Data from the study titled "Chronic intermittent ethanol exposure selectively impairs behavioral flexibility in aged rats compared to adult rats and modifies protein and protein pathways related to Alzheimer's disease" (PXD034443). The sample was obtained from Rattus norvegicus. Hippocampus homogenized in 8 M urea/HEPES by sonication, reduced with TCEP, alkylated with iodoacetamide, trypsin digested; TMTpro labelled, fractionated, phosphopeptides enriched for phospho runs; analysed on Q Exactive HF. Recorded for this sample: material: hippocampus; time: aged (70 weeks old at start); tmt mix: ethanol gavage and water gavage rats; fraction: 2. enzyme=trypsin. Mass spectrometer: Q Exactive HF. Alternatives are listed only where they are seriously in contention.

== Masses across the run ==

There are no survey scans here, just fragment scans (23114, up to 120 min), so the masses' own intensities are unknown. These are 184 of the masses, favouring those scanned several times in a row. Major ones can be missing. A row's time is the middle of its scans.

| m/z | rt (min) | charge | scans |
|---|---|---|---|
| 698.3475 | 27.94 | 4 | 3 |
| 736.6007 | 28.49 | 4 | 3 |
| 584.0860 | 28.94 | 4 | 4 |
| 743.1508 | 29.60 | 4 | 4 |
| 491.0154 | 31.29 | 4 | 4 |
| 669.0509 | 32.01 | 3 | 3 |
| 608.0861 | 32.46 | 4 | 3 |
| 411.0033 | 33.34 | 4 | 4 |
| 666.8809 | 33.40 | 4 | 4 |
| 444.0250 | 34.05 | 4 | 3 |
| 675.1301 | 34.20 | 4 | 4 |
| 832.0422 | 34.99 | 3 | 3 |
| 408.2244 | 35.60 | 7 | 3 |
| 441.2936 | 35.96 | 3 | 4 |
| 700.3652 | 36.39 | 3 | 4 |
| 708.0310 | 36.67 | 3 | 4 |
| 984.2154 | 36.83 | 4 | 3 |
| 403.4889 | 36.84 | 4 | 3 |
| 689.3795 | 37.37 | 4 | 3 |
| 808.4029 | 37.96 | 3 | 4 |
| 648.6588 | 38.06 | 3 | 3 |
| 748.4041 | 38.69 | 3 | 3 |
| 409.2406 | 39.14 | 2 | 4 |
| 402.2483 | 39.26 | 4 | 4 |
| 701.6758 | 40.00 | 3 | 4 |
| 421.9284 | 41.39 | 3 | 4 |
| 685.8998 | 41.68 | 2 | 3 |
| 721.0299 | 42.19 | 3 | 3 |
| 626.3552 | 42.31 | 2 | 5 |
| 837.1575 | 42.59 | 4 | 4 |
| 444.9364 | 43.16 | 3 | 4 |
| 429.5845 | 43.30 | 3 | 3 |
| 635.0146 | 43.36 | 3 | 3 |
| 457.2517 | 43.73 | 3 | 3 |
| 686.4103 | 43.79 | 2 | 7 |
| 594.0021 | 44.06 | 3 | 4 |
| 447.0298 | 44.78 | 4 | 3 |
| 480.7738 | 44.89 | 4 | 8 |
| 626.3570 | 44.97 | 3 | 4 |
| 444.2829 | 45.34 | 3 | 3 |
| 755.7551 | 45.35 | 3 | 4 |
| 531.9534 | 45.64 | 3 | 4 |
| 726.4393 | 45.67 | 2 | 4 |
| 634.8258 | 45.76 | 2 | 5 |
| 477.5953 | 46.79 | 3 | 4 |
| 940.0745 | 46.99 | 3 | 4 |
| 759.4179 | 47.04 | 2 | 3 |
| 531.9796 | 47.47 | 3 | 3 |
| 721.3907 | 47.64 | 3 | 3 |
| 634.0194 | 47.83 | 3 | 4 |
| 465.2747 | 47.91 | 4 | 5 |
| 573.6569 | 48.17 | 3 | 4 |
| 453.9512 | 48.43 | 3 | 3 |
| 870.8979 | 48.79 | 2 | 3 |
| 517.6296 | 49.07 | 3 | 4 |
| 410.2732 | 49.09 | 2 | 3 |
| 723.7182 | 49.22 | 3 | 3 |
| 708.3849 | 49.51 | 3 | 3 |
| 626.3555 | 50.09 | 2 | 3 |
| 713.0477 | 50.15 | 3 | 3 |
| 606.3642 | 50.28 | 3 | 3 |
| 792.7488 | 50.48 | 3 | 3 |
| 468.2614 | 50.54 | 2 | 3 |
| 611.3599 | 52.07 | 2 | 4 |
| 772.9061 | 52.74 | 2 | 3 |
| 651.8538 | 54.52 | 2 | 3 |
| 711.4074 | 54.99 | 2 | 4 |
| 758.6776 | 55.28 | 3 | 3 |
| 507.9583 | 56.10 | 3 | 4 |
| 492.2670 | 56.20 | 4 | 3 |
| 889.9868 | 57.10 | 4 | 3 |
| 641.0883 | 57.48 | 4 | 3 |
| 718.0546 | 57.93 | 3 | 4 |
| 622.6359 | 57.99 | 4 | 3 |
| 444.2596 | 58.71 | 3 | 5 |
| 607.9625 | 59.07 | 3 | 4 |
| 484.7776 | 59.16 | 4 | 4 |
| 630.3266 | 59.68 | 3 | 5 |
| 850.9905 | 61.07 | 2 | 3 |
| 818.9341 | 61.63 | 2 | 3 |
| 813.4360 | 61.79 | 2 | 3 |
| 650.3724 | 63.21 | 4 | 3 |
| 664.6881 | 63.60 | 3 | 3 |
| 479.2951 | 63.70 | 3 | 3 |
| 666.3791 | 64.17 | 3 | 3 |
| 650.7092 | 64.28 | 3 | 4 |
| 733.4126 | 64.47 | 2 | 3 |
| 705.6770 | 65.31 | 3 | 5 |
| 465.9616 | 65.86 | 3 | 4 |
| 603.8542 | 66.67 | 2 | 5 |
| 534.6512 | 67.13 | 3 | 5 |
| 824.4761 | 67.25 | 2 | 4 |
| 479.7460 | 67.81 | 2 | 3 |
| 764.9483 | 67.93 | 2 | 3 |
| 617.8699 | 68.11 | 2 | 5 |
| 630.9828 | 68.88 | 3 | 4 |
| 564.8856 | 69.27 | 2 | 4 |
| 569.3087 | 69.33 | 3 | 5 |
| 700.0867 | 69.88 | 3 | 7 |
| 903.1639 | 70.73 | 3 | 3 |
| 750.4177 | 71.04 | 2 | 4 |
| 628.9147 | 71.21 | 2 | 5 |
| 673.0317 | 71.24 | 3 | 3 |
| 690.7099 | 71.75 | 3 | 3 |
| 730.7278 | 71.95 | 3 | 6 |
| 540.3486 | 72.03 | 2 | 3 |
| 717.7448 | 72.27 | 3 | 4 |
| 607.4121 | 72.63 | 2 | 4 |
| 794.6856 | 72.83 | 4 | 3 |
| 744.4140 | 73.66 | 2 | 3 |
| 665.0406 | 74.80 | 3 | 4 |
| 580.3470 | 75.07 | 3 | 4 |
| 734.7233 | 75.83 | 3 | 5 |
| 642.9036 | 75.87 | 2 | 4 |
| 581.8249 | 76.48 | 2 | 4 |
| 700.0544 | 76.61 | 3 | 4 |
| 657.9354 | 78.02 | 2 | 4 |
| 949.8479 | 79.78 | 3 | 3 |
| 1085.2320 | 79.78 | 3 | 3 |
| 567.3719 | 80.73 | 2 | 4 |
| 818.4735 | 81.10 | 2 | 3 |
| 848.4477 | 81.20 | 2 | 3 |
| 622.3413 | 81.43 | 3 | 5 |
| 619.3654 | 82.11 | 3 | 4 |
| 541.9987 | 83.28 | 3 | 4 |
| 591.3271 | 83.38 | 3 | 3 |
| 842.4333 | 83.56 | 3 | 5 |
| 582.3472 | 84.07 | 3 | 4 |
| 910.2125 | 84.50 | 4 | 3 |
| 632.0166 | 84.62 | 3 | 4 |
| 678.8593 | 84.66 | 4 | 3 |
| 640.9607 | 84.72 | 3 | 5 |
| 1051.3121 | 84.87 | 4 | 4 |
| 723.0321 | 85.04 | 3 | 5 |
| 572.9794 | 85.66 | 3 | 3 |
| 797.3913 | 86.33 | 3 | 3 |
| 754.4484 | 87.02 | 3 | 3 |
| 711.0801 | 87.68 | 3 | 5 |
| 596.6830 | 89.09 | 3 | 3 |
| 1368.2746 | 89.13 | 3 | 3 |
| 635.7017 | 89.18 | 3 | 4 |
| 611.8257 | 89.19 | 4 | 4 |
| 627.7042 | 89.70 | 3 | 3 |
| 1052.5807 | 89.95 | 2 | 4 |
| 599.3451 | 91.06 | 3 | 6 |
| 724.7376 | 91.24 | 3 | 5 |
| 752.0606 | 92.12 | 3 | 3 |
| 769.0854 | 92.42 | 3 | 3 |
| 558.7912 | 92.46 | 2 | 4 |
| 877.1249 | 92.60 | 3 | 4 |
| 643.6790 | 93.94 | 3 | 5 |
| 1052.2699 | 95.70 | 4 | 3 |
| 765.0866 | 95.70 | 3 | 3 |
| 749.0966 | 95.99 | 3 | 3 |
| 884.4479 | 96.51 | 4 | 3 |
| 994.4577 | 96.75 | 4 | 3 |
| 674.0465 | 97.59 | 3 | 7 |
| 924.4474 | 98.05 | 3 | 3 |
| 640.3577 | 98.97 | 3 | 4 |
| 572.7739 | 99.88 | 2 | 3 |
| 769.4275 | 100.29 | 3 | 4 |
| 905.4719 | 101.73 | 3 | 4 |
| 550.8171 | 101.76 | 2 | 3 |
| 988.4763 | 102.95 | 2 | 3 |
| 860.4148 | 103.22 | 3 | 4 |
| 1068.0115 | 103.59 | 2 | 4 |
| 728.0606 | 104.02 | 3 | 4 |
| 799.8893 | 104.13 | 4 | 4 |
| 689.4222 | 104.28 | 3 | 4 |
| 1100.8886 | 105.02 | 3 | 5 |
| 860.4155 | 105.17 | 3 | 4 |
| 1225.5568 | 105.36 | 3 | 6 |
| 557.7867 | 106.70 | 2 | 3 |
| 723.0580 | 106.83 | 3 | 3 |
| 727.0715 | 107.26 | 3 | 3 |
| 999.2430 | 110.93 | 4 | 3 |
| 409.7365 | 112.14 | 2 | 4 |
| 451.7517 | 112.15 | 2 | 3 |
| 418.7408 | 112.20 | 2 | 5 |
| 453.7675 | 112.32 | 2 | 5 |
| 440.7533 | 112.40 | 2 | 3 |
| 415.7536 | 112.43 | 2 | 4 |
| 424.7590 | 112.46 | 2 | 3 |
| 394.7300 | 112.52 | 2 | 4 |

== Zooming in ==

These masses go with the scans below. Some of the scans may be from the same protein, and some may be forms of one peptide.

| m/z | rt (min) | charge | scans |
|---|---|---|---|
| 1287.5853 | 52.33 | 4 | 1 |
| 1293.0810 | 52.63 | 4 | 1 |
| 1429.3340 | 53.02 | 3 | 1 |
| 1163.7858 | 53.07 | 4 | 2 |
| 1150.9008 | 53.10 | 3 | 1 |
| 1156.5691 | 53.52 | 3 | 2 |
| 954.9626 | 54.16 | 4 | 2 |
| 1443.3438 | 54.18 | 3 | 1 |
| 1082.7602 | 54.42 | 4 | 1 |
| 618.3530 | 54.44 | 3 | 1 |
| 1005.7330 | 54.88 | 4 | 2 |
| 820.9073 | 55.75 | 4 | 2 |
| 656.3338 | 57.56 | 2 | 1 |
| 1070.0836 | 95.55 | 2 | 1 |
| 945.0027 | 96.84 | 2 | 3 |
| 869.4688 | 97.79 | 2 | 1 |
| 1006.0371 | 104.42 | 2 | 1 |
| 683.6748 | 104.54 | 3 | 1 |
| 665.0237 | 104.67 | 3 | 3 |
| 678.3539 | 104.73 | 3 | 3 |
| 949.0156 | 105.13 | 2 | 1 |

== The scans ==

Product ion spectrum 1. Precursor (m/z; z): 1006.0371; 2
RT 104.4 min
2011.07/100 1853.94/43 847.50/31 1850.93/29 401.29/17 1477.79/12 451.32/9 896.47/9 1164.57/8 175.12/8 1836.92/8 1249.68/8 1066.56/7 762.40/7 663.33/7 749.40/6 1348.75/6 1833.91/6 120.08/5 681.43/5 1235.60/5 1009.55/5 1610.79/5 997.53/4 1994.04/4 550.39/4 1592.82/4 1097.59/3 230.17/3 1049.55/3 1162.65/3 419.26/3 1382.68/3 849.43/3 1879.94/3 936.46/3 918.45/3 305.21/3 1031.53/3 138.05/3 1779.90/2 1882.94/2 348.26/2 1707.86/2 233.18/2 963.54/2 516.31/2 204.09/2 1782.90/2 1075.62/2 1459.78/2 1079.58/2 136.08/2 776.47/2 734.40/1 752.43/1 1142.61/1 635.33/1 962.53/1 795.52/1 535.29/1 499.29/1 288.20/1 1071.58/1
Top hit: (tmtpro)-NDEVSSLDAFLDLIR
P(correct): 0.99
Source protein: Excitatory amino acid transporter 2 (Slc1a2, P31596)
Interpreted peaks: 120.08 Imm-F | 175.12 y1 | 288.20 y2 | 305.21 tag ion | 401.29 y3 | 419.26 b1 | 499.29 y4-NH3 | 516.31 y4 | 635.33 a3 | 663.33 b3 | 734.40 a4 | 762.40 b4 | 776.47 y6 | 847.50 y7 | 849.43 b5 | 918.45 b6-H2O | 936.46 b6 | 962.53 y8 | 1031.53 b7-H2O | 1049.55 b7 | 1075.62 y9 | 1162.65 y10 | 1164.57 b8 | 1235.60 b9 | 1249.68 y11 | 1348.75 y12 | 1382.68 b10 | 1459.78 y13-H2O | 1477.79 y13 | 1592.82 y14 | 1610.79 b12 | 2011.07 precursor

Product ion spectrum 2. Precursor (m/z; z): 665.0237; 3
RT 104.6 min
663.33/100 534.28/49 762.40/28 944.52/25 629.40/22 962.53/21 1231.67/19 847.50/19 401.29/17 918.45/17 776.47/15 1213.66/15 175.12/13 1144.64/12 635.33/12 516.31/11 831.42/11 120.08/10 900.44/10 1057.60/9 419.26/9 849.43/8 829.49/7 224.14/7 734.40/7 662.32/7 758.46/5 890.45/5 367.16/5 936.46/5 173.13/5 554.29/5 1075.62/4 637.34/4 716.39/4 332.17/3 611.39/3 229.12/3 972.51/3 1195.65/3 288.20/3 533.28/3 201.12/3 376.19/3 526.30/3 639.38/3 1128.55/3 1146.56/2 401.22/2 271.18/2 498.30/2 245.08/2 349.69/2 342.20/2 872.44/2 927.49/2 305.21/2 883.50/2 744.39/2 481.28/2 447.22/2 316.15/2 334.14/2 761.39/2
Against scan 1, the neutral mass is about 18.01 Da lighter. Shared peaks include that scan's b5, b6, y1, y2, y3, y4, y6 and y7. Shifted by that mass: scan 1's b8 to 1146.56, y8 to 944.52, y9 to 1057.60, y10 to 1144.64, y11 to 1231.67.
Top hit: (tmtpro)-NDEVSSLD(-h2o)AFLDLIR
P(correct): 0.65
Other candidates: (tmtpro)-NDEVSS(-h2o)LDAFLDLIR - 0.25
The fragments leave the site open.
Source protein: Excitatory amino acid transporter 2 (Slc1a2, P31596)
Interpreted peaks, taking the likeliest candidate: 120.08 Imm-F | 173.13 internal SL-CO | 175.12 y1 | 201.12 internal SL | 229.12 internal EV | 245.08 internal DE | 271.18 y2-NH3 | 288.20 y2 | 305.21 tag ion | 316.15 internal EVS | 342.20 internal LDL | 376.19 internal FLD | 401.29 y3 | 419.26 b1 | 447.22 internal AFLD | 498.30 y4-H2O | 516.31 y4 | 534.28 b2 | 611.39 y5-H2O | 629.40 y5 | 635.33 a3 | 663.33 b3 | 734.40 a4 | 744.39 b4-H2O | 758.46 y6-H2O | 762.40 b4 | 776.47 y6 | 829.49 y7-H2O | 831.42 b5-H2O | 847.50 y7 | 849.43 b5 | 918.45 b6-H2O | 927.49 y8-NH3 | 936.46 b6 | 944.52 y8 | 1057.60 y9 | 1128.55 b8-H2O | 1144.64 y10 | 1146.56 b8 | 1213.66 y11-H2O | 1231.67 y11

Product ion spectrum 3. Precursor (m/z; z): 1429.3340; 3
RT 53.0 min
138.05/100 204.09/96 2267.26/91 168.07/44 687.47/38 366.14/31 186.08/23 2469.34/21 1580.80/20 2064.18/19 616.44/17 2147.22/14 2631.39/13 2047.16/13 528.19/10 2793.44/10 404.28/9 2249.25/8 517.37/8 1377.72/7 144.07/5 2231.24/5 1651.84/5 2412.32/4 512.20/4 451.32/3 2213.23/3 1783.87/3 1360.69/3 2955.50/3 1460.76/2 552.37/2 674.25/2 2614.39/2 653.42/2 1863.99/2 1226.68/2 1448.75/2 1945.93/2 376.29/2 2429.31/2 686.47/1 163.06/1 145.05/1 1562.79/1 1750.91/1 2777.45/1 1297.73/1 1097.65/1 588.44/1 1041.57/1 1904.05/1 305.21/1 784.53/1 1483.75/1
Top hit: (tmtpro)-VLVAPPSEEANTTK(tmtpro) plus an N-glycan near 2222 Da; its composition is open
P(correct): 0.90
Source protein: Excitatory amino acid transporter 2 (Slc1a2, P31596)
Interpreted peaks: 138.05 HexNAc fragment oxonium | 144.07 HexNAc fragment oxonium | 168.07 HexNAc-2H2O oxonium | 186.08 HexNAc-H2O oxonium | 204.09 HexNAc oxonium | 305.21 tag ion | 366.14 HexHexNAc oxonium | 376.29 a1 | 404.28 b1 | 451.32 y1 | 512.20 HexHexNAcFuc oxonium | 517.37 b2 | 528.19 Hex2HexNAc oxonium | 552.37 y2 | 588.44 a3 | 616.44 b3 | 653.42 y3 | 687.47 b4 | 784.53 b5 | 1097.65 b8 | 1226.68 b9 | 1297.73 b10 | 1360.69 y10-NH3 | 1377.72 y10 | 1448.75 y11 | 2064.18 Y0 | 2267.26 Y1

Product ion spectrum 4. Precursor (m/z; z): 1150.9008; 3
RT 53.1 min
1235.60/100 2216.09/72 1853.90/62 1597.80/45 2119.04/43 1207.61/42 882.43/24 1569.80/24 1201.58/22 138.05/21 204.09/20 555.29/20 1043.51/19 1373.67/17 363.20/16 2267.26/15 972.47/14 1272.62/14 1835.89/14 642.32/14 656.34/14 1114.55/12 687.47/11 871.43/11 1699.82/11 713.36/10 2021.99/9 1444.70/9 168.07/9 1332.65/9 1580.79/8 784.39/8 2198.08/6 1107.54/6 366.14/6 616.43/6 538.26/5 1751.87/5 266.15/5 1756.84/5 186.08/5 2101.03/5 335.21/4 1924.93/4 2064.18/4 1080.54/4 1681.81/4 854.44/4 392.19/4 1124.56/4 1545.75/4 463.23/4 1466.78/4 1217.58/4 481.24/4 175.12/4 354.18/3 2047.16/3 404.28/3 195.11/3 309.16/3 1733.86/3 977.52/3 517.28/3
Top hit: (tmtpro)-VLVAPPSEEANTTK(tmtpro) carrying about 1387 Da of N-glycan of unsettled composition
P(correct): 0.90
Source protein: Excitatory amino acid transporter 2 (Slc1a2, P31596)
Interpreted peaks: 138.05 HexNAc fragment oxonium | 168.07 HexNAc-2H2O oxonium | 186.08 HexNAc-H2O oxonium | 204.09 HexNAc oxonium | 366.14 HexHexNAc oxonium | 404.28 b1 | 616.43 b3 | 687.47 b4 | 2064.18 Y0 | 2267.26 Y1

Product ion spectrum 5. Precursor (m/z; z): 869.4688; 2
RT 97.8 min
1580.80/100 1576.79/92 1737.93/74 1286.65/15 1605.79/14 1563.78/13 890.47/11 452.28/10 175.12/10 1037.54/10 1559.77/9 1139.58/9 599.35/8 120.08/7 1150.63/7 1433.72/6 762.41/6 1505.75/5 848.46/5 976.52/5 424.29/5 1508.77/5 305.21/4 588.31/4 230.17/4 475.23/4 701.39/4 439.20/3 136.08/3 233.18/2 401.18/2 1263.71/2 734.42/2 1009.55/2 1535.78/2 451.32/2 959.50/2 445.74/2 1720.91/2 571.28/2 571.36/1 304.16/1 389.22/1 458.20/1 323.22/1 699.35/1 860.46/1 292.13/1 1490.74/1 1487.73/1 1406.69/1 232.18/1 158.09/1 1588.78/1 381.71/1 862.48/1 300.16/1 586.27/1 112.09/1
Top hit: (tmtpro)-FFYQFLLGNER
P(correct): 0.99
Source protein: Vacuolar protein sorting-associated protein 52 homolog (Vps52, O55166)
Interpreted peaks: 112.09 Imm-R-NH3 | 120.08 Imm-F | 136.08 Imm-Y | 158.09 y1-NH3 | 175.12 y1 | 304.16 y2 | 305.21 tag ion | 389.22 internal QFL | 401.18 y3-NH3 | 424.29 a1 | 439.20 internal FYQ | 452.28 b1 | 458.20 y4-NH3 | 475.23 y4 | 571.28 y5-NH3 | 571.36 a2 | 586.27 internal FYQF | 588.31 y5 | 599.35 b2 | 701.39 y6 | 734.42 a3 | 762.41 b3 | 848.46 y7 | 860.46 precursor-H2O^2 | 862.48 a4 | 890.47 b4 | 959.50 y8-NH3 | 976.52 y8 | 1009.55 a5 | 1037.54 b5 | 1139.58 y9 | 1150.63 b6 | 1263.71 b7 | 1286.65 y10 | 1737.93 precursor

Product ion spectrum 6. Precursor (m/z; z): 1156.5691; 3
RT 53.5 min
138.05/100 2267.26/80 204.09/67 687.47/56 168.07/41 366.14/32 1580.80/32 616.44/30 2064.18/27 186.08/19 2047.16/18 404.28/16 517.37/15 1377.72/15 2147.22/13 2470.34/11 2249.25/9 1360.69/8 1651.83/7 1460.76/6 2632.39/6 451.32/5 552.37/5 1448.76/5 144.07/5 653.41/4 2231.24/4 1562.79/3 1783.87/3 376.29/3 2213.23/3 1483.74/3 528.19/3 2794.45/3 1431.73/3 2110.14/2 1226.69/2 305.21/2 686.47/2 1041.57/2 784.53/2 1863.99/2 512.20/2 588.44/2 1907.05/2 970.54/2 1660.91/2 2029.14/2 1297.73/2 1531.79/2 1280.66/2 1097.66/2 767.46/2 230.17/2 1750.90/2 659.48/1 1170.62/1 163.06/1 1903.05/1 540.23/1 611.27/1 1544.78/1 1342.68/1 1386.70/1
Top hit: (tmtpro)-VLVAPPSEEAN(HexNAc3Hex4Fuc1)TTK(tmtpro)
P(correct): 0.90
Source protein: Excitatory amino acid transporter 2 (Slc1a2, P31596)
Interpreted peaks: 138.05 HexNAc fragment oxonium | 144.07 HexNAc fragment oxonium | 168.07 HexNAc-2H2O oxonium | 186.08 HexNAc-H2O oxonium | 204.09 HexNAc oxonium | 305.21 tag ion | 366.14 HexHexNAc oxonium | 376.29 a1 | 404.28 b1 | 451.32 y1 | 512.20 HexHexNAcFuc oxonium | 517.37 b2 | 528.19 Hex2HexNAc oxonium | 540.23 internal PPSEE | 552.37 y2 | 588.44 a3 | 611.27 internal PPSEEA | 616.44 b3 | 653.41 y3 | 659.48 a4 | 687.47 b4 | 767.46 y4 | 784.53 b5 | 1097.66 b8 | 1226.69 b9 | 1280.66 y9 | 1297.73 b10 | 1360.69 y10-NH3 | 1377.72 y10 | 1431.73 y11-NH3 | 1448.76 y11 | 1660.91 y13 | 2064.18 Y0 | 2267.26 Y1 | 2470.34 Y2 | 2632.39 Y3 | 2794.45 Y4

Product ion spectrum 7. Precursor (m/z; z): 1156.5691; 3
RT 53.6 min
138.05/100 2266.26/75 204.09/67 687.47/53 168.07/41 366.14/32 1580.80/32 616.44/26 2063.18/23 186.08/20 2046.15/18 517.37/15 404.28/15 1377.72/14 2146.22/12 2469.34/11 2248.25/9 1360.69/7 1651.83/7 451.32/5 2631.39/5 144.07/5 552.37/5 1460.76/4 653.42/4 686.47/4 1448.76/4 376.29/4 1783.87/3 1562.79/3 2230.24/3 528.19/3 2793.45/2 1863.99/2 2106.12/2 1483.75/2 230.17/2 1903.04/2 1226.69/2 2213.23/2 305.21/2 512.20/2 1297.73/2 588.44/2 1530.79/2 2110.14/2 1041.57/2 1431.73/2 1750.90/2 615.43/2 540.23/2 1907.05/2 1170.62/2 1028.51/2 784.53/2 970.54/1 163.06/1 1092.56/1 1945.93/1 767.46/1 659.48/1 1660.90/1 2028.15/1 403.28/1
Top hit: unidentified

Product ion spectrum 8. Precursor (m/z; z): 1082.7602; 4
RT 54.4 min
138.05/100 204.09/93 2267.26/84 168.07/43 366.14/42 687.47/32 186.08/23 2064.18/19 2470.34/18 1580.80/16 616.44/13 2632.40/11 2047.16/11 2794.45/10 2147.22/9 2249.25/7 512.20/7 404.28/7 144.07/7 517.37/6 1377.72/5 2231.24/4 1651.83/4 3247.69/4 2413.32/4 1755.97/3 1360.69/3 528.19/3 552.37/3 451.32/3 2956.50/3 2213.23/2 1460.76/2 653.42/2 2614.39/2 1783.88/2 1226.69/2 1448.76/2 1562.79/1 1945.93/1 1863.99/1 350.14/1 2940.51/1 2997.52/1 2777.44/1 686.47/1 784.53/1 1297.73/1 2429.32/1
Top hit: (tmtpro)-VLVAPPSEEANTTK(tmtpro) with an N-glycan of about 2264 Da, composition not settled
P(correct): 0.90
Source protein: Excitatory amino acid transporter 2 (Slc1a2, P31596)
Interpreted peaks: 138.05 HexNAc fragment oxonium | 144.07 HexNAc fragment oxonium | 168.07 HexNAc-2H2O oxonium | 186.08 HexNAc-H2O oxonium | 204.09 HexNAc oxonium | 366.14 HexHexNAc oxonium | 404.28 b1 | 451.32 y1 | 512.20 HexHexNAcFuc oxonium | 517.37 b2 | 528.19 Hex2HexNAc oxonium | 552.37 y2 | 616.44 b3 | 653.42 y3 | 687.47 b4 | 784.53 b5 | 1226.69 b9 | 1297.73 b10 | 1360.69 y10-NH3 | 1377.72 y10 | 1448.76 y11 | 2064.18 Y0 | 2267.26 Y1 | 2413.32 Y1+Fuc | 2470.34 Y2 | 2632.40 Y3 | 2794.45 Y4 | 2956.50 Y5

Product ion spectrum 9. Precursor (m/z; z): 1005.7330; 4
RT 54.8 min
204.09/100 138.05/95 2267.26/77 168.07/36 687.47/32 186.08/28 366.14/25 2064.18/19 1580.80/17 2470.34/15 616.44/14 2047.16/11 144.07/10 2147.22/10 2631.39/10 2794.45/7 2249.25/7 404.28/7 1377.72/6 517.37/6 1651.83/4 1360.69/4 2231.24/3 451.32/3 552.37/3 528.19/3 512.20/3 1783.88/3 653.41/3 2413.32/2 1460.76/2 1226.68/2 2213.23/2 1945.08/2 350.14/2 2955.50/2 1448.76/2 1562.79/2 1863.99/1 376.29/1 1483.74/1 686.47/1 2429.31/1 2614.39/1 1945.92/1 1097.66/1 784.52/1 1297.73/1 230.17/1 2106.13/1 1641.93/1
Top hit: (tmtpro)-VLVAPPSEEANTTK(tmtpro) plus an N-glycan near 1956 Da; its composition is open
P(correct): 0.90
Source protein: Excitatory amino acid transporter 2 (Slc1a2, P31596)
Interpreted peaks: 138.05 HexNAc fragment oxonium | 144.07 HexNAc fragment oxonium | 168.07 HexNAc-2H2O oxonium | 186.08 HexNAc-H2O oxonium | 204.09 HexNAc oxonium | 366.14 HexHexNAc oxonium | 376.29 a1 | 404.28 b1 | 451.32 y1 | 512.20 HexHexNAcFuc oxonium | 517.37 b2 | 528.19 Hex2HexNAc oxonium | 552.37 y2 | 616.44 b3 | 653.41 y3 | 687.47 b4 | 784.52 b5 | 1097.66 b8 | 1226.68 b9 | 1297.73 b10 | 1360.69 y10-NH3 | 1377.72 y10 | 1448.76 y11 | 2064.18 Y0 | 2267.26 Y1 | 2413.32 Y1+Fuc | 2470.34 Y2 | 2794.45 Y4

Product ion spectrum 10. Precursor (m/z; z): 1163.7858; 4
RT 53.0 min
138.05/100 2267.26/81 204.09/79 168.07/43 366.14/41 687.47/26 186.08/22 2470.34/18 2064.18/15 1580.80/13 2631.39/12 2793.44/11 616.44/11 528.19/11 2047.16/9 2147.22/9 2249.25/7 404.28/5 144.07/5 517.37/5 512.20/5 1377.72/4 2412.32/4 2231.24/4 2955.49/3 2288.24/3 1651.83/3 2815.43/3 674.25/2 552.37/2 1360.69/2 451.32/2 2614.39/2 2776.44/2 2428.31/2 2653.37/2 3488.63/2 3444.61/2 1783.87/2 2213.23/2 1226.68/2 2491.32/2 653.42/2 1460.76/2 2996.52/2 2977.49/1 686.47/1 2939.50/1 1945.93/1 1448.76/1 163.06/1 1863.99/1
Top hit: (tmtpro)-VLVAPPSEEANTTK(tmtpro) with an N-glycan of about 2588 Da, composition not settled
P(correct): 0.90
Source protein: Excitatory amino acid transporter 2 (Slc1a2, P31596)
Interpreted peaks: 138.05 HexNAc fragment oxonium | 144.07 HexNAc fragment oxonium | 168.07 HexNAc-2H2O oxonium | 186.08 HexNAc-H2O oxonium | 204.09 HexNAc oxonium | 366.14 HexHexNAc oxonium | 404.28 b1 | 451.32 y1 | 512.20 HexHexNAcFuc oxonium | 517.37 b2 | 528.19 Hex2HexNAc oxonium | 552.37 y2 | 616.44 b3 | 653.42 y3 | 687.47 b4 | 1360.69 y10-NH3 | 1377.72 y10 | 1448.76 y11 | 2064.18 Y0 | 2267.26 Y1 | 2470.34 Y2

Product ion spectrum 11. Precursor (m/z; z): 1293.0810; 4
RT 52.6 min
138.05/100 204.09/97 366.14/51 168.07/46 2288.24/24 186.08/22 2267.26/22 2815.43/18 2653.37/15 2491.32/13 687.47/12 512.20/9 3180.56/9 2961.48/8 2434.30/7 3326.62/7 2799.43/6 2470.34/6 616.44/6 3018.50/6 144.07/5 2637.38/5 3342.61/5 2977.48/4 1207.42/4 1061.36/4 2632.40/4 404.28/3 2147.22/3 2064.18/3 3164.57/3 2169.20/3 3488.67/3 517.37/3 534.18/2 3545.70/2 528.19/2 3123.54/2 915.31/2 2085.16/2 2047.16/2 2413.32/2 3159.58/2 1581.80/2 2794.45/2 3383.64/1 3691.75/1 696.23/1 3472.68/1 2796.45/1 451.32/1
Top hit: (tmtpro)-VLVAPPSEEANTTK(tmtpro) carrying about 3105 Da of N-glycan of unsettled composition
P(correct): 0.90
Source protein: Excitatory amino acid transporter 2 (Slc1a2, P31596)
Interpreted peaks: 138.05 HexNAc fragment oxonium | 144.07 HexNAc fragment oxonium | 168.07 HexNAc-2H2O oxonium | 186.08 HexNAc-H2O oxonium | 204.09 HexNAc oxonium | 366.14 HexHexNAc oxonium | 404.28 b1 | 451.32 y1 | 517.37 b2 | 528.19 Hex2HexNAc oxonium | 616.44 b3 | 687.47 b4 | 2064.18 Y0 | 2267.26 Y1 | 2470.34 Y2 | 2632.40 Y3 | 2794.45 Y4

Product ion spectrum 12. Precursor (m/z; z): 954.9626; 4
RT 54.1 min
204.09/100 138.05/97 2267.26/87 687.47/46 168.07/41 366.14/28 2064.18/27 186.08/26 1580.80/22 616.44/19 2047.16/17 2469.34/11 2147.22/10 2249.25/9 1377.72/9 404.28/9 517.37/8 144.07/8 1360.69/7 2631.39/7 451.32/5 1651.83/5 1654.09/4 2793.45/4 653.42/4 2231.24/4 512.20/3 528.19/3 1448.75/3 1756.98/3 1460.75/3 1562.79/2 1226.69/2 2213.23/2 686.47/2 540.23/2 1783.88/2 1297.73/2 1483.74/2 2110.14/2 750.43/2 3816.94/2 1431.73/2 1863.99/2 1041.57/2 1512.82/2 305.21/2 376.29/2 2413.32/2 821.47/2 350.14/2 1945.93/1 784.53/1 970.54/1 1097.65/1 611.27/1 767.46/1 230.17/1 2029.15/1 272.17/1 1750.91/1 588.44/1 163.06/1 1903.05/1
Top hit: (tmtpro)-VLVAPPSEEANTTK(tmtpro) with an N-glycan of about 1753 Da, composition not settled
P(correct): 0.90
Source protein: Excitatory amino acid transporter 2 (Slc1a2, P31596)
Interpreted peaks: 138.05 HexNAc fragment oxonium | 144.07 HexNAc fragment oxonium | 168.07 HexNAc-2H2O oxonium | 186.08 HexNAc-H2O oxonium | 204.09 HexNAc oxonium | 305.21 tag ion | 366.14 HexHexNAc oxonium | 376.29 a1 | 404.28 b1 | 451.32 y1 | 512.20 HexHexNAcFuc oxonium | 517.37 b2 | 528.19 Hex2HexNAc oxonium | 540.23 internal PPSEE | 588.44 a3 | 611.27 internal PPSEEA | 616.44 b3 | 653.42 y3 | 687.47 b4 | 750.43 y4-NH3 | 767.46 y4 | 784.53 b5 | 821.47 y5-NH3 | 1097.65 b8 | 1226.69 b9 | 1297.73 b10 | 1360.69 y10-NH3 | 1377.72 y10 | 1431.73 y11-NH3 | 1448.75 y11 | 1512.82 b12 | 2064.18 Y0 | 2267.26 Y1 | 2413.32 Y1+Fuc

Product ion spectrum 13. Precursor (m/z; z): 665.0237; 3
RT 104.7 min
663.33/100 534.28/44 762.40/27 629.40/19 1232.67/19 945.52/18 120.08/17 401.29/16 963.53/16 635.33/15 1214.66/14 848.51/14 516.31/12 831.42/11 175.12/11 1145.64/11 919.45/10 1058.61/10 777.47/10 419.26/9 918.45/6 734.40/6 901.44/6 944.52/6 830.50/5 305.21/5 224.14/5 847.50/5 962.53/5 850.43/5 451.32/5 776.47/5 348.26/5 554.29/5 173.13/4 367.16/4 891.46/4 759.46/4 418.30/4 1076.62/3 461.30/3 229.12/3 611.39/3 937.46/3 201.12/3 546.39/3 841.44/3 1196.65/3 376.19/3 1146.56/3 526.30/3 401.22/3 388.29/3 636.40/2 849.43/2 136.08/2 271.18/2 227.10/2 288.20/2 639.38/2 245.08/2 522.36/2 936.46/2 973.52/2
Top hit: not identified

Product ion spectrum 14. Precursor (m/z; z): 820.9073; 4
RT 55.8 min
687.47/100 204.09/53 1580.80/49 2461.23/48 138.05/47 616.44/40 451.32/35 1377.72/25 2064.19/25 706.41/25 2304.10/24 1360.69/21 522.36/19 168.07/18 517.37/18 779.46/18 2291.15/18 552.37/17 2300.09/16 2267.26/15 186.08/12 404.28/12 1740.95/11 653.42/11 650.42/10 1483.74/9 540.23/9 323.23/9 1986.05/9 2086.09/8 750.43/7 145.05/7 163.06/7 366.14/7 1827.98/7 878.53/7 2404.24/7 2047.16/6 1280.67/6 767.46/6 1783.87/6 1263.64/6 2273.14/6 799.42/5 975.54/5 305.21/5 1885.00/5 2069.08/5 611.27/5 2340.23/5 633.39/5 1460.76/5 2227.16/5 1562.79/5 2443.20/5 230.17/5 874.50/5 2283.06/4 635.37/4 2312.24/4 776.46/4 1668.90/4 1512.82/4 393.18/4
Top hit: (tmtpro)-VLVAPPSEEAN(HexNAc2Hex5)TTK(tmtpro)
P(correct): 0.90
Source protein: Excitatory amino acid transporter 2 (Slc1a2, P31596)
Interpreted peaks: 138.05 HexNAc fragment oxonium | 168.07 HexNAc-2H2O oxonium | 186.08 HexNAc-H2O oxonium | 204.09 HexNAc oxonium | 305.21 tag ion | 366.14 HexHexNAc oxonium | 404.28 b1 | 451.32 y1 | 517.37 b2 | 540.23 internal PPSEE | 552.37 y2 | 611.27 internal PPSEEA | 616.44 b3 | 653.42 y3 | 687.47 b4 | 750.43 y4-NH3 | 767.46 y4 | 1263.64 y9-NH3 | 1280.67 y9 | 1360.69 y10-NH3 | 1377.72 y10 | 1512.82 b12 | 2064.19 Y0 | 2267.26 Y1

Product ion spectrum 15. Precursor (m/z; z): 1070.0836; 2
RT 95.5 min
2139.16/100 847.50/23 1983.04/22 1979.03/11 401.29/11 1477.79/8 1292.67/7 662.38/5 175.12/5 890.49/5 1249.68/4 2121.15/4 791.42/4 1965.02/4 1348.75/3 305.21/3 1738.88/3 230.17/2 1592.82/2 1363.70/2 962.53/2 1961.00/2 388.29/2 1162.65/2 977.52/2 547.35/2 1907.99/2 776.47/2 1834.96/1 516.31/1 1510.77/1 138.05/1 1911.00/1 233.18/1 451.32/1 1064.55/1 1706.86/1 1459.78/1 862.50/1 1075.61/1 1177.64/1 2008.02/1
Against scan 1, the neutral mass is about 128.09 Da heavier. Shared peaks include that scan's y7, y8, y9, y10, y11, y12, y13 and y14. Moved by the same mass: that scan's b1 to 547.35 (b2 here), b3 to 791.42 (b4 here), b4 to 890.49 (b5 here), b5 to 977.52 (b6 here), b6 to 1064.55 (b7 here).
Top hit: K(tmtpro)NDEVSSLDAFLDLIR
P(correct): 0.95
Source protein: Excitatory amino acid transporter 2 (Slc1a2, P31596)
Interpreted peaks: 175.12 y1 | 305.21 tag ion | 401.29 y3 | 516.31 y4 | 547.35 b2 | 662.38 b3 | 776.47 y6 | 791.42 b4 | 847.50 y7 | 862.50 a5 | 890.49 b5 | 962.53 y8 | 977.52 b6 | 1064.55 b7 | 1075.61 y9 | 1162.65 y10 | 1177.64 b8 | 1249.68 y11 | 1292.67 b9 | 1348.75 y12 | 1363.70 b10 | 1459.78 y13-H2O | 1477.79 y13 | 1510.77 b11 | 1592.82 y14 | 1706.86 y15 | 1738.88 b13 | 2139.16 precursor

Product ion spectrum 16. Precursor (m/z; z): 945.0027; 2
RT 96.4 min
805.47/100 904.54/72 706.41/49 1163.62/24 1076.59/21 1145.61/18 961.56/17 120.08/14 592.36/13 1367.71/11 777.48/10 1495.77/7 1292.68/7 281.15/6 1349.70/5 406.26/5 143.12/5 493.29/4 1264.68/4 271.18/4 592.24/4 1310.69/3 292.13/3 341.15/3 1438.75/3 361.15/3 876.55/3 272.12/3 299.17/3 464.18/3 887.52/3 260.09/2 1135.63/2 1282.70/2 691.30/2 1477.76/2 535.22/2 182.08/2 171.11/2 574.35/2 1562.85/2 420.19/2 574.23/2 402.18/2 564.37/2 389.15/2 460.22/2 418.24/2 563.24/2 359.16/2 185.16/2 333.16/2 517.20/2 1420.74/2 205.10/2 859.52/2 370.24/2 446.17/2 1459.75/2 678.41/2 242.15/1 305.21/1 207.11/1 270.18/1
Top hit: (tmtpro)-TSVNVVGDSFGAGIVY
P(correct): 0.99
Source protein: Excitatory amino acid transporter 2 (Slc1a2, P31596)
Interpreted peaks: 120.08 Imm-F | 143.12 internal GI-CO | 171.11 internal GI | 182.08 y1 | 205.10 internal FG | 242.15 internal AGI | 260.09 internal GDS | 270.18 internal GIV | 272.12 internal VGD | 281.15 y2 | 292.13 internal SFG | 299.17 internal GAGI | 305.21 tag ion | 333.16 internal FGAG | 359.16 internal VGDS | 406.26 b1 | 493.29 b2 | 564.37 a3 | 574.35 b3-H2O | 592.36 b3 | 678.41 a4 | 706.41 b4 | 777.48 a5 | 805.47 b5 | 876.55 a6 | 887.52 b6-NH3 | 904.54 b6 | 961.56 b7 | 1076.59 b8 | 1135.63 a9 | 1145.61 b9-H2O | 1163.62 b9 | 1282.70 a10 | 1292.68 b10-H2O | 1310.69 b10 | 1349.70 b11-H2O | 1367.71 b11 | 1420.74 b12-H2O | 1438.75 b12 | 1477.76 b13-H2O | 1495.77 b13

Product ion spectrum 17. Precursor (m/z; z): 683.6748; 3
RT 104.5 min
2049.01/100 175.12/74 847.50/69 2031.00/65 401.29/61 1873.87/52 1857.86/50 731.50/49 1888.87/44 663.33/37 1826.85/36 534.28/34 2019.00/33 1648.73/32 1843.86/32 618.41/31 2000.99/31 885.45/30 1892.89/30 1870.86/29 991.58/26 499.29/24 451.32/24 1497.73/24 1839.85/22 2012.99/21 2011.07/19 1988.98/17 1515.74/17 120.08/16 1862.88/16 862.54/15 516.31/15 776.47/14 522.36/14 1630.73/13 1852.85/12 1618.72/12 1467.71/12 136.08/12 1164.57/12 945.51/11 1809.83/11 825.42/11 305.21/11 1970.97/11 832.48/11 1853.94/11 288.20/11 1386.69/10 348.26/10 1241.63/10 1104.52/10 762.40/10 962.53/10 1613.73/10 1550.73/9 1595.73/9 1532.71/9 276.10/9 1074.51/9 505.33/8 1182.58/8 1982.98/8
Against scan 1, the neutral mass is about 37.94 Da heavier. The peaks in common include that scan's b3, b4, y1, y2, y3, y4, y6 and y7. Shifted by that mass: scan 1's b12 to 1648.73, y12 to 1386.69, y13 to 1515.74.
Top hit: (tmtpro)-NDEVSSLDAFLDLIR and a calcium ion in place of two protons (+37.947 Da), position not fixed by the fragments
P(correct): 0.90
Source protein: Excitatory amino acid transporter 2 (Slc1a2, P31596)
Interpreted peaks: 120.08 Imm-F | 175.12 y1 | 288.20 y2 | 305.21 tag ion | 401.29 y3 | 499.29 y4-NH3 | 516.31 y4 | 534.28 b2 | 663.33 b3 | 762.40 b4 | 776.47 y6 | 847.50 y7 | 1182.58 y10-H2O | 1386.69 y12 | 1497.73 y13-H2O | 1515.74 y13 | 1613.73 y14-NH3 | 1630.73 b12-H2O | 1648.73 b12 | 1857.86 b14-NH3 | 2049.01 precursor

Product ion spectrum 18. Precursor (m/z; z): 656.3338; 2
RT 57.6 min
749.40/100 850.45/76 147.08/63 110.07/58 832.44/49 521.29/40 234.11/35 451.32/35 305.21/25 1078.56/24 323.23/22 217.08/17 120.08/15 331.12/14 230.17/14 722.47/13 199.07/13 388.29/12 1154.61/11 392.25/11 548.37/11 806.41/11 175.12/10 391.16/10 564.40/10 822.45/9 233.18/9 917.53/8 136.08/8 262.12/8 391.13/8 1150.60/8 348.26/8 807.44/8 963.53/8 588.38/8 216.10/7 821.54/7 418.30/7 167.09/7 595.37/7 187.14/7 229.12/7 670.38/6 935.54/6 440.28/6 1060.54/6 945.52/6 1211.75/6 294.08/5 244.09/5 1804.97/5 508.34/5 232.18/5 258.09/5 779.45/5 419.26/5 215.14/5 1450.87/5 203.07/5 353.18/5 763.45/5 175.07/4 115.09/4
Top hit: (tmtpro)-SELDTIDSQ
P(correct): 0.99
Source protein: Excitatory amino acid transporter 2 (Slc1a2, P31596)
Interpreted peaks: 147.08 y1 | 175.07 internal DS-CO | 187.14 internal TI-CO | 203.07 internal DS | 215.14 internal TI | 216.10 y2-H2O | 217.08 y2-NH3 | 229.12 internal LD | 234.11 y2 | 305.21 tag ion | 331.12 y3-H2O | 392.25 b1 | 521.29 b2 | 749.40 b4 | 822.45 a5 | 832.44 b5-H2O | 850.45 b5 | 935.54 a6 | 945.52 b6-H2O | 963.53 b6 | 1060.54 b7-H2O | 1078.56 b7

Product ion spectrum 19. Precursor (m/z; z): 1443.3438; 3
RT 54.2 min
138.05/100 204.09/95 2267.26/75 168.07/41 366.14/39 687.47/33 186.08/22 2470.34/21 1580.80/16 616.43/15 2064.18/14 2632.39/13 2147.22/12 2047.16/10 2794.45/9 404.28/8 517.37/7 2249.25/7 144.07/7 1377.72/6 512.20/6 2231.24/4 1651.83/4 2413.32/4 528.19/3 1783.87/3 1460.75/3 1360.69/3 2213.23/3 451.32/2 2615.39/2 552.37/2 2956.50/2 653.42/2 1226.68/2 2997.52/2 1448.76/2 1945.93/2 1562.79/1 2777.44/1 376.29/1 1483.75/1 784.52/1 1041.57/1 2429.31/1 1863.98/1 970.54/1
Top hit: (tmtpro)-VLVAPPSEEANTTK(tmtpro) plus an N-glycan near 2264 Da; its composition is open
P(correct): 0.90
Source protein: Excitatory amino acid transporter 2 (Slc1a2, P31596)
Interpreted peaks: 138.05 HexNAc fragment oxonium | 144.07 HexNAc fragment oxonium | 168.07 HexNAc-2H2O oxonium | 186.08 HexNAc-H2O oxonium | 204.09 HexNAc oxonium | 366.14 HexHexNAc oxonium | 376.29 a1 | 404.28 b1 | 451.32 y1 | 512.20 HexHexNAcFuc oxonium | 517.37 b2 | 528.19 Hex2HexNAc oxonium | 552.37 y2 | 616.43 b3 | 653.42 y3 | 687.47 b4 | 784.52 b5 | 1360.69 y10-NH3 | 1377.72 y10 | 1448.76 y11 | 2064.18 Y0 | 2267.26 Y1 | 2413.32 Y1+Fuc | 2470.34 Y2 | 2632.39 Y3 | 2794.45 Y4 | 2956.50 Y5

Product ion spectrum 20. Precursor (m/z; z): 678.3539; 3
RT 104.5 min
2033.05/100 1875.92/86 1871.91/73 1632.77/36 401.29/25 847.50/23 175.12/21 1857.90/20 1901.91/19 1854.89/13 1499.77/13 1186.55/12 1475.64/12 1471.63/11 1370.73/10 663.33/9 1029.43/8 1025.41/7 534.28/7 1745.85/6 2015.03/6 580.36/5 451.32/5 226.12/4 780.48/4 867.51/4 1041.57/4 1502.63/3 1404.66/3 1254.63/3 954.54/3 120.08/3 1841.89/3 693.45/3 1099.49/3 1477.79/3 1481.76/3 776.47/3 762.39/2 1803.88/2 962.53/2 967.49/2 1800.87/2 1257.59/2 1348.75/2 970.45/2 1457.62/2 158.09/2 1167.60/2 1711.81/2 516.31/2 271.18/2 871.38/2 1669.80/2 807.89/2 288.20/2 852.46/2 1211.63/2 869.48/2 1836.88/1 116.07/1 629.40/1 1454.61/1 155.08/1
Compared with scan 1, the neutral mass is about 21.98 Da heavier. Shared peaks include that scan's b3, b4, y1, y2, y3, y4, y6 and y7. Moved by the same mass: scan 1's b8 to 1186.55, b9 to 1257.59, b10 to 1404.66, b12 to 1632.77, y12 to 1370.73.
Top hit: (tmtpro)-NDEVSSLDAFLDLIR and a sodium ion in place of a proton (+21.982 Da), position not fixed by the fragments
P(correct): 0.90
Source protein: Excitatory amino acid transporter 2 (Slc1a2, P31596)
Interpreted peaks: 120.08 Imm-F | 158.09 y1-NH3 | 175.12 y1 | 271.18 y2-NH3 | 288.20 y2 | 401.29 y3 | 516.31 y4 | 534.28 b2 | 629.40 y5 | 663.33 b3 | 762.39 b4 | 776.47 y6 | 847.50 y7 | 967.49 y8-NH3 | 1167.60 y10-NH3 | 1186.55 b8 | 1254.63 y11-NH3 | 1257.59 b9 | 1370.73 y12 | 1404.66 b10 | 1481.76 y13-H2O | 1499.77 y13 | 1632.77 b12 | 1745.85 b13 | 1841.89 b14-NH3 | 2033.05 precursor

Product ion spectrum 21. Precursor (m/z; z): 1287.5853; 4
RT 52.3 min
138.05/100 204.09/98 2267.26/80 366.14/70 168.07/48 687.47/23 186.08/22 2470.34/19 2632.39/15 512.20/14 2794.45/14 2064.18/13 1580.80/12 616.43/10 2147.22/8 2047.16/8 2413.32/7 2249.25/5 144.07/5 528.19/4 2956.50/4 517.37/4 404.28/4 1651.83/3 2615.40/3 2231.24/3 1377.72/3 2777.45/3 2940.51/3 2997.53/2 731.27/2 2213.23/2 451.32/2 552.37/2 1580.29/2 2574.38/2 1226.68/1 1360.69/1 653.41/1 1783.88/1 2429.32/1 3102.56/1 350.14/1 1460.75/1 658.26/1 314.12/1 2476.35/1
Top hit: (tmtpro)-VLVAPPSEEANTTK(tmtpro) plus an N-glycan near 3082 Da; its composition is open, taking the precursor as the M+1 isotope peak
P(correct): 0.90
Source protein: Excitatory amino acid transporter 2 (Slc1a2, P31596)
Interpreted peaks: 138.05 HexNAc fragment oxonium | 144.07 HexNAc fragment oxonium | 168.07 HexNAc-2H2O oxonium | 186.08 HexNAc-H2O oxonium | 204.09 HexNAc oxonium | 366.14 HexHexNAc oxonium | 404.28 b1 | 451.32 y1 | 512.20 HexHexNAcFuc oxonium | 517.37 b2 | 528.19 Hex2HexNAc oxonium | 552.37 y2 | 616.43 b3 | 653.41 y3 | 687.47 b4 | 1226.68 b9 | 1360.69 y10-NH3 | 1377.72 y10 | 2064.18 Y0 | 2267.26 Y1 | 2413.32 Y1+Fuc | 2470.34 Y2 | 2632.39 Y3 | 2794.45 Y4 | 2956.50 Y5

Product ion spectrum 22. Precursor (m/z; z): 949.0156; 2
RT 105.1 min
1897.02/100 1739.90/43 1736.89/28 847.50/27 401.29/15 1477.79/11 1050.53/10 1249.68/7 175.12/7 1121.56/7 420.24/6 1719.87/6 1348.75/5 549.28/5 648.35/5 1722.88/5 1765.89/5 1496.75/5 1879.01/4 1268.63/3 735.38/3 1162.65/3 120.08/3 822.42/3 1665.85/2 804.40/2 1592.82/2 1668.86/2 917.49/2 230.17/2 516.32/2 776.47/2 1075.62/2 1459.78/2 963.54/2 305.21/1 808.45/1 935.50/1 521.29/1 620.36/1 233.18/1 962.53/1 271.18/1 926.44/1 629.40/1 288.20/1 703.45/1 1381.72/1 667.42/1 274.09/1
Compared with scan 1, the neutral mass is about 114.04 Da lighter. Shared peaks include scan 1's y6, y7, y8, y9, y10, y11, y12 and y13. Moved by the same mass: that scan's b3 to 549.28 (b2 here), b4 to 648.35 (b3 here), b5 to 735.38 (b4 here), b6 to 822.42 (b5 here), b7 to 935.50 (b6 here).
Top hit: (tmtpro)-DEVSSLDAFLDLIR
P(correct): 0.99
Source protein: Excitatory amino acid transporter 2 (Slc1a2, P31596)
Interpreted peaks: 120.08 Imm-F | 175.12 y1 | 271.18 y2-NH3 | 288.20 y2 | 305.21 tag ion | 401.29 y3 | 420.24 b1 | 516.32 y4 | 521.29 a2 | 549.28 b2 | 620.36 a3 | 629.40 y5 | 648.35 b3 | 735.38 b4 | 776.47 y6 | 804.40 b5-H2O | 822.42 b5 | 847.50 y7 | 917.49 b6-H2O | 935.50 b6 | 962.53 y8 | 963.54 y8+i | 1050.53 b7 | 1075.62 y9 | 1121.56 b8 | 1162.65 y10 | 1249.68 y11 | 1268.63 b9 | 1348.75 y12 | 1381.72 b10 | 1459.78 y13-H2O | 1477.79 y13 | 1496.75 b11 | 1897.02 precursor

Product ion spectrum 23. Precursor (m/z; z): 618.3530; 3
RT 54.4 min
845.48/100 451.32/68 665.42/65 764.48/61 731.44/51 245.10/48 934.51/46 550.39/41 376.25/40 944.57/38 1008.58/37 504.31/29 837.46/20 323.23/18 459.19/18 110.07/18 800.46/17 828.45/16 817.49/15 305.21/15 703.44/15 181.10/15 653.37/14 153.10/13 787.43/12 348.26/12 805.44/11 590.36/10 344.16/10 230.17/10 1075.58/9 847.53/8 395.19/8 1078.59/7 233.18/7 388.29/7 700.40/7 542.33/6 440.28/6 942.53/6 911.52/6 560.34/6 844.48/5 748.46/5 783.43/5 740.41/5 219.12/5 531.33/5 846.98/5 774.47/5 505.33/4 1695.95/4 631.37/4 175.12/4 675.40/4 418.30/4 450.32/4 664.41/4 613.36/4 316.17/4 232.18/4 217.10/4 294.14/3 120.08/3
Top hit: (tmtpro)-AQNLNPM(ox)VDVK(tmtpro)
P(correct): 0.99
Source protein: SUMO-activating enzyme subunit 1 (Sae1, Q6AXQ0)
Interpreted peaks: 217.10 internal PM(ox)-CO | 245.10 internal PM(ox) | 305.21 tag ion | 344.16 internal PM(ox)V | 348.26 a1 | 376.25 b1 | 451.32 y1 | 459.19 internal PM(ox)VD | 504.31 b2 | 550.39 y2 | 590.36 a3 | 665.42 y3 | 703.44 a4 | 731.44 b4 | 764.48 y4 | 817.49 a5 | 828.45 b5-NH3 | 845.48 b5 | 847.53 y5-CH4SO | 911.52 y5 | 942.53 b6 | 944.57 y6-CH4SO | 1008.58 y6

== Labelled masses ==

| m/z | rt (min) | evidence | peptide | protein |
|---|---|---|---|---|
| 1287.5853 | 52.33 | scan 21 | (tmtpro)-VLVAPPSEEANTTK(tmtpro) carrying about 3082 Da of N-glycan of unsettled composition, taking the precursor as the M+1 isotope peak | Slc1a2 |
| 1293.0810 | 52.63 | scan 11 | (tmtpro)-VLVAPPSEEANTTK(tmtpro) with an N-glycan of about 3105 Da, composition not settled | Slc1a2 |
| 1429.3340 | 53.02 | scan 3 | (tmtpro)-VLVAPPSEEANTTK(tmtpro) carrying about 2222 Da of N-glycan of unsettled composition | Slc1a2 |
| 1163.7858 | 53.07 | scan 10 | (tmtpro)-VLVAPPSEEANTTK(tmtpro) plus an N-glycan near 2588 Da; its composition is open | Slc1a2 |
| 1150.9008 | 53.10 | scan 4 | (tmtpro)-VLVAPPSEEANTTK(tmtpro) plus an N-glycan near 1387 Da; its composition is open | Slc1a2 |
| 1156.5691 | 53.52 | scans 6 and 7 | (tmtpro)-VLVAPPSEEAN(HexNAc3Hex4Fuc1)TTK(tmtpro) | Slc1a2 |
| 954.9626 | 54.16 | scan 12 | (tmtpro)-VLVAPPSEEANTTK(tmtpro) plus an N-glycan near 1753 Da; its composition is open | Slc1a2 |
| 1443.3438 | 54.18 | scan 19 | (tmtpro)-VLVAPPSEEANTTK(tmtpro) plus an N-glycan near 2264 Da; its composition is open | Slc1a2 |
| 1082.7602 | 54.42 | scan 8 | (tmtpro)-VLVAPPSEEANTTK(tmtpro) with an N-glycan of about 2264 Da, composition not settled | Slc1a2 |
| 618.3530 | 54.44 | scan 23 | (tmtpro)-AQNLNPM(ox)VDVK(tmtpro) | Sae1 |
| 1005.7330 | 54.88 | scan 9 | (tmtpro)-VLVAPPSEEANTTK(tmtpro) plus an N-glycan near 1956 Da; its composition is open | Slc1a2 |
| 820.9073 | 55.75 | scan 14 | (tmtpro)-VLVAPPSEEAN(HexNAc2Hex5)TTK(tmtpro) | Slc1a2 |
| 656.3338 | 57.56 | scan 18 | (tmtpro)-SELDTIDSQ | Slc1a2 |
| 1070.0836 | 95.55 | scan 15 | K(tmtpro)NDEVSSLDAFLDLIR | Slc1a2 |
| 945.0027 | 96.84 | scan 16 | (tmtpro)-TSVNVVGDSFGAGIVY | Slc1a2 |
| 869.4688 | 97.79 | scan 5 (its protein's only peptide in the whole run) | (tmtpro)-FFYQFLLGNER | Vps52 (rests on one peptide) |
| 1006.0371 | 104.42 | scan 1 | (tmtpro)-NDEVSSLDAFLDLIR | Slc1a2 |
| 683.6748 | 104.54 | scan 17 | (tmtpro)-NDEVSSLDAFLDLIR and a calcium ion in place of two protons (+37.947 Da), position not fixed by the fragments | Slc1a2 |
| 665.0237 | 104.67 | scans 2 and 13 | (tmtpro)-NDEVSSLD(-h2o)AFLDLIR (site uncertain) | Slc1a2 |
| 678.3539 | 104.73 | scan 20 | (tmtpro)-NDEVSSLDAFLDLIR with a sodium ion in place of a proton (+21.982 Da); the site is not settled | Slc1a2 |
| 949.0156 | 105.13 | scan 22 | (tmtpro)-DEVSSLDAFLDLIR | Slc1a2 |

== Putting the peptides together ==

- Scans 1, 2, 3, 4, 6, 8, 9, 10, 11, 12, 14, 15, 16, 17, 18, 19, 20, 21 and 22: 6 peptides of Excitatory amino acid transporter 2 (Slc1a2, P31596). These scans cover residues 158-173, 195-208, 478-493 and 498-506 of its 573 residues.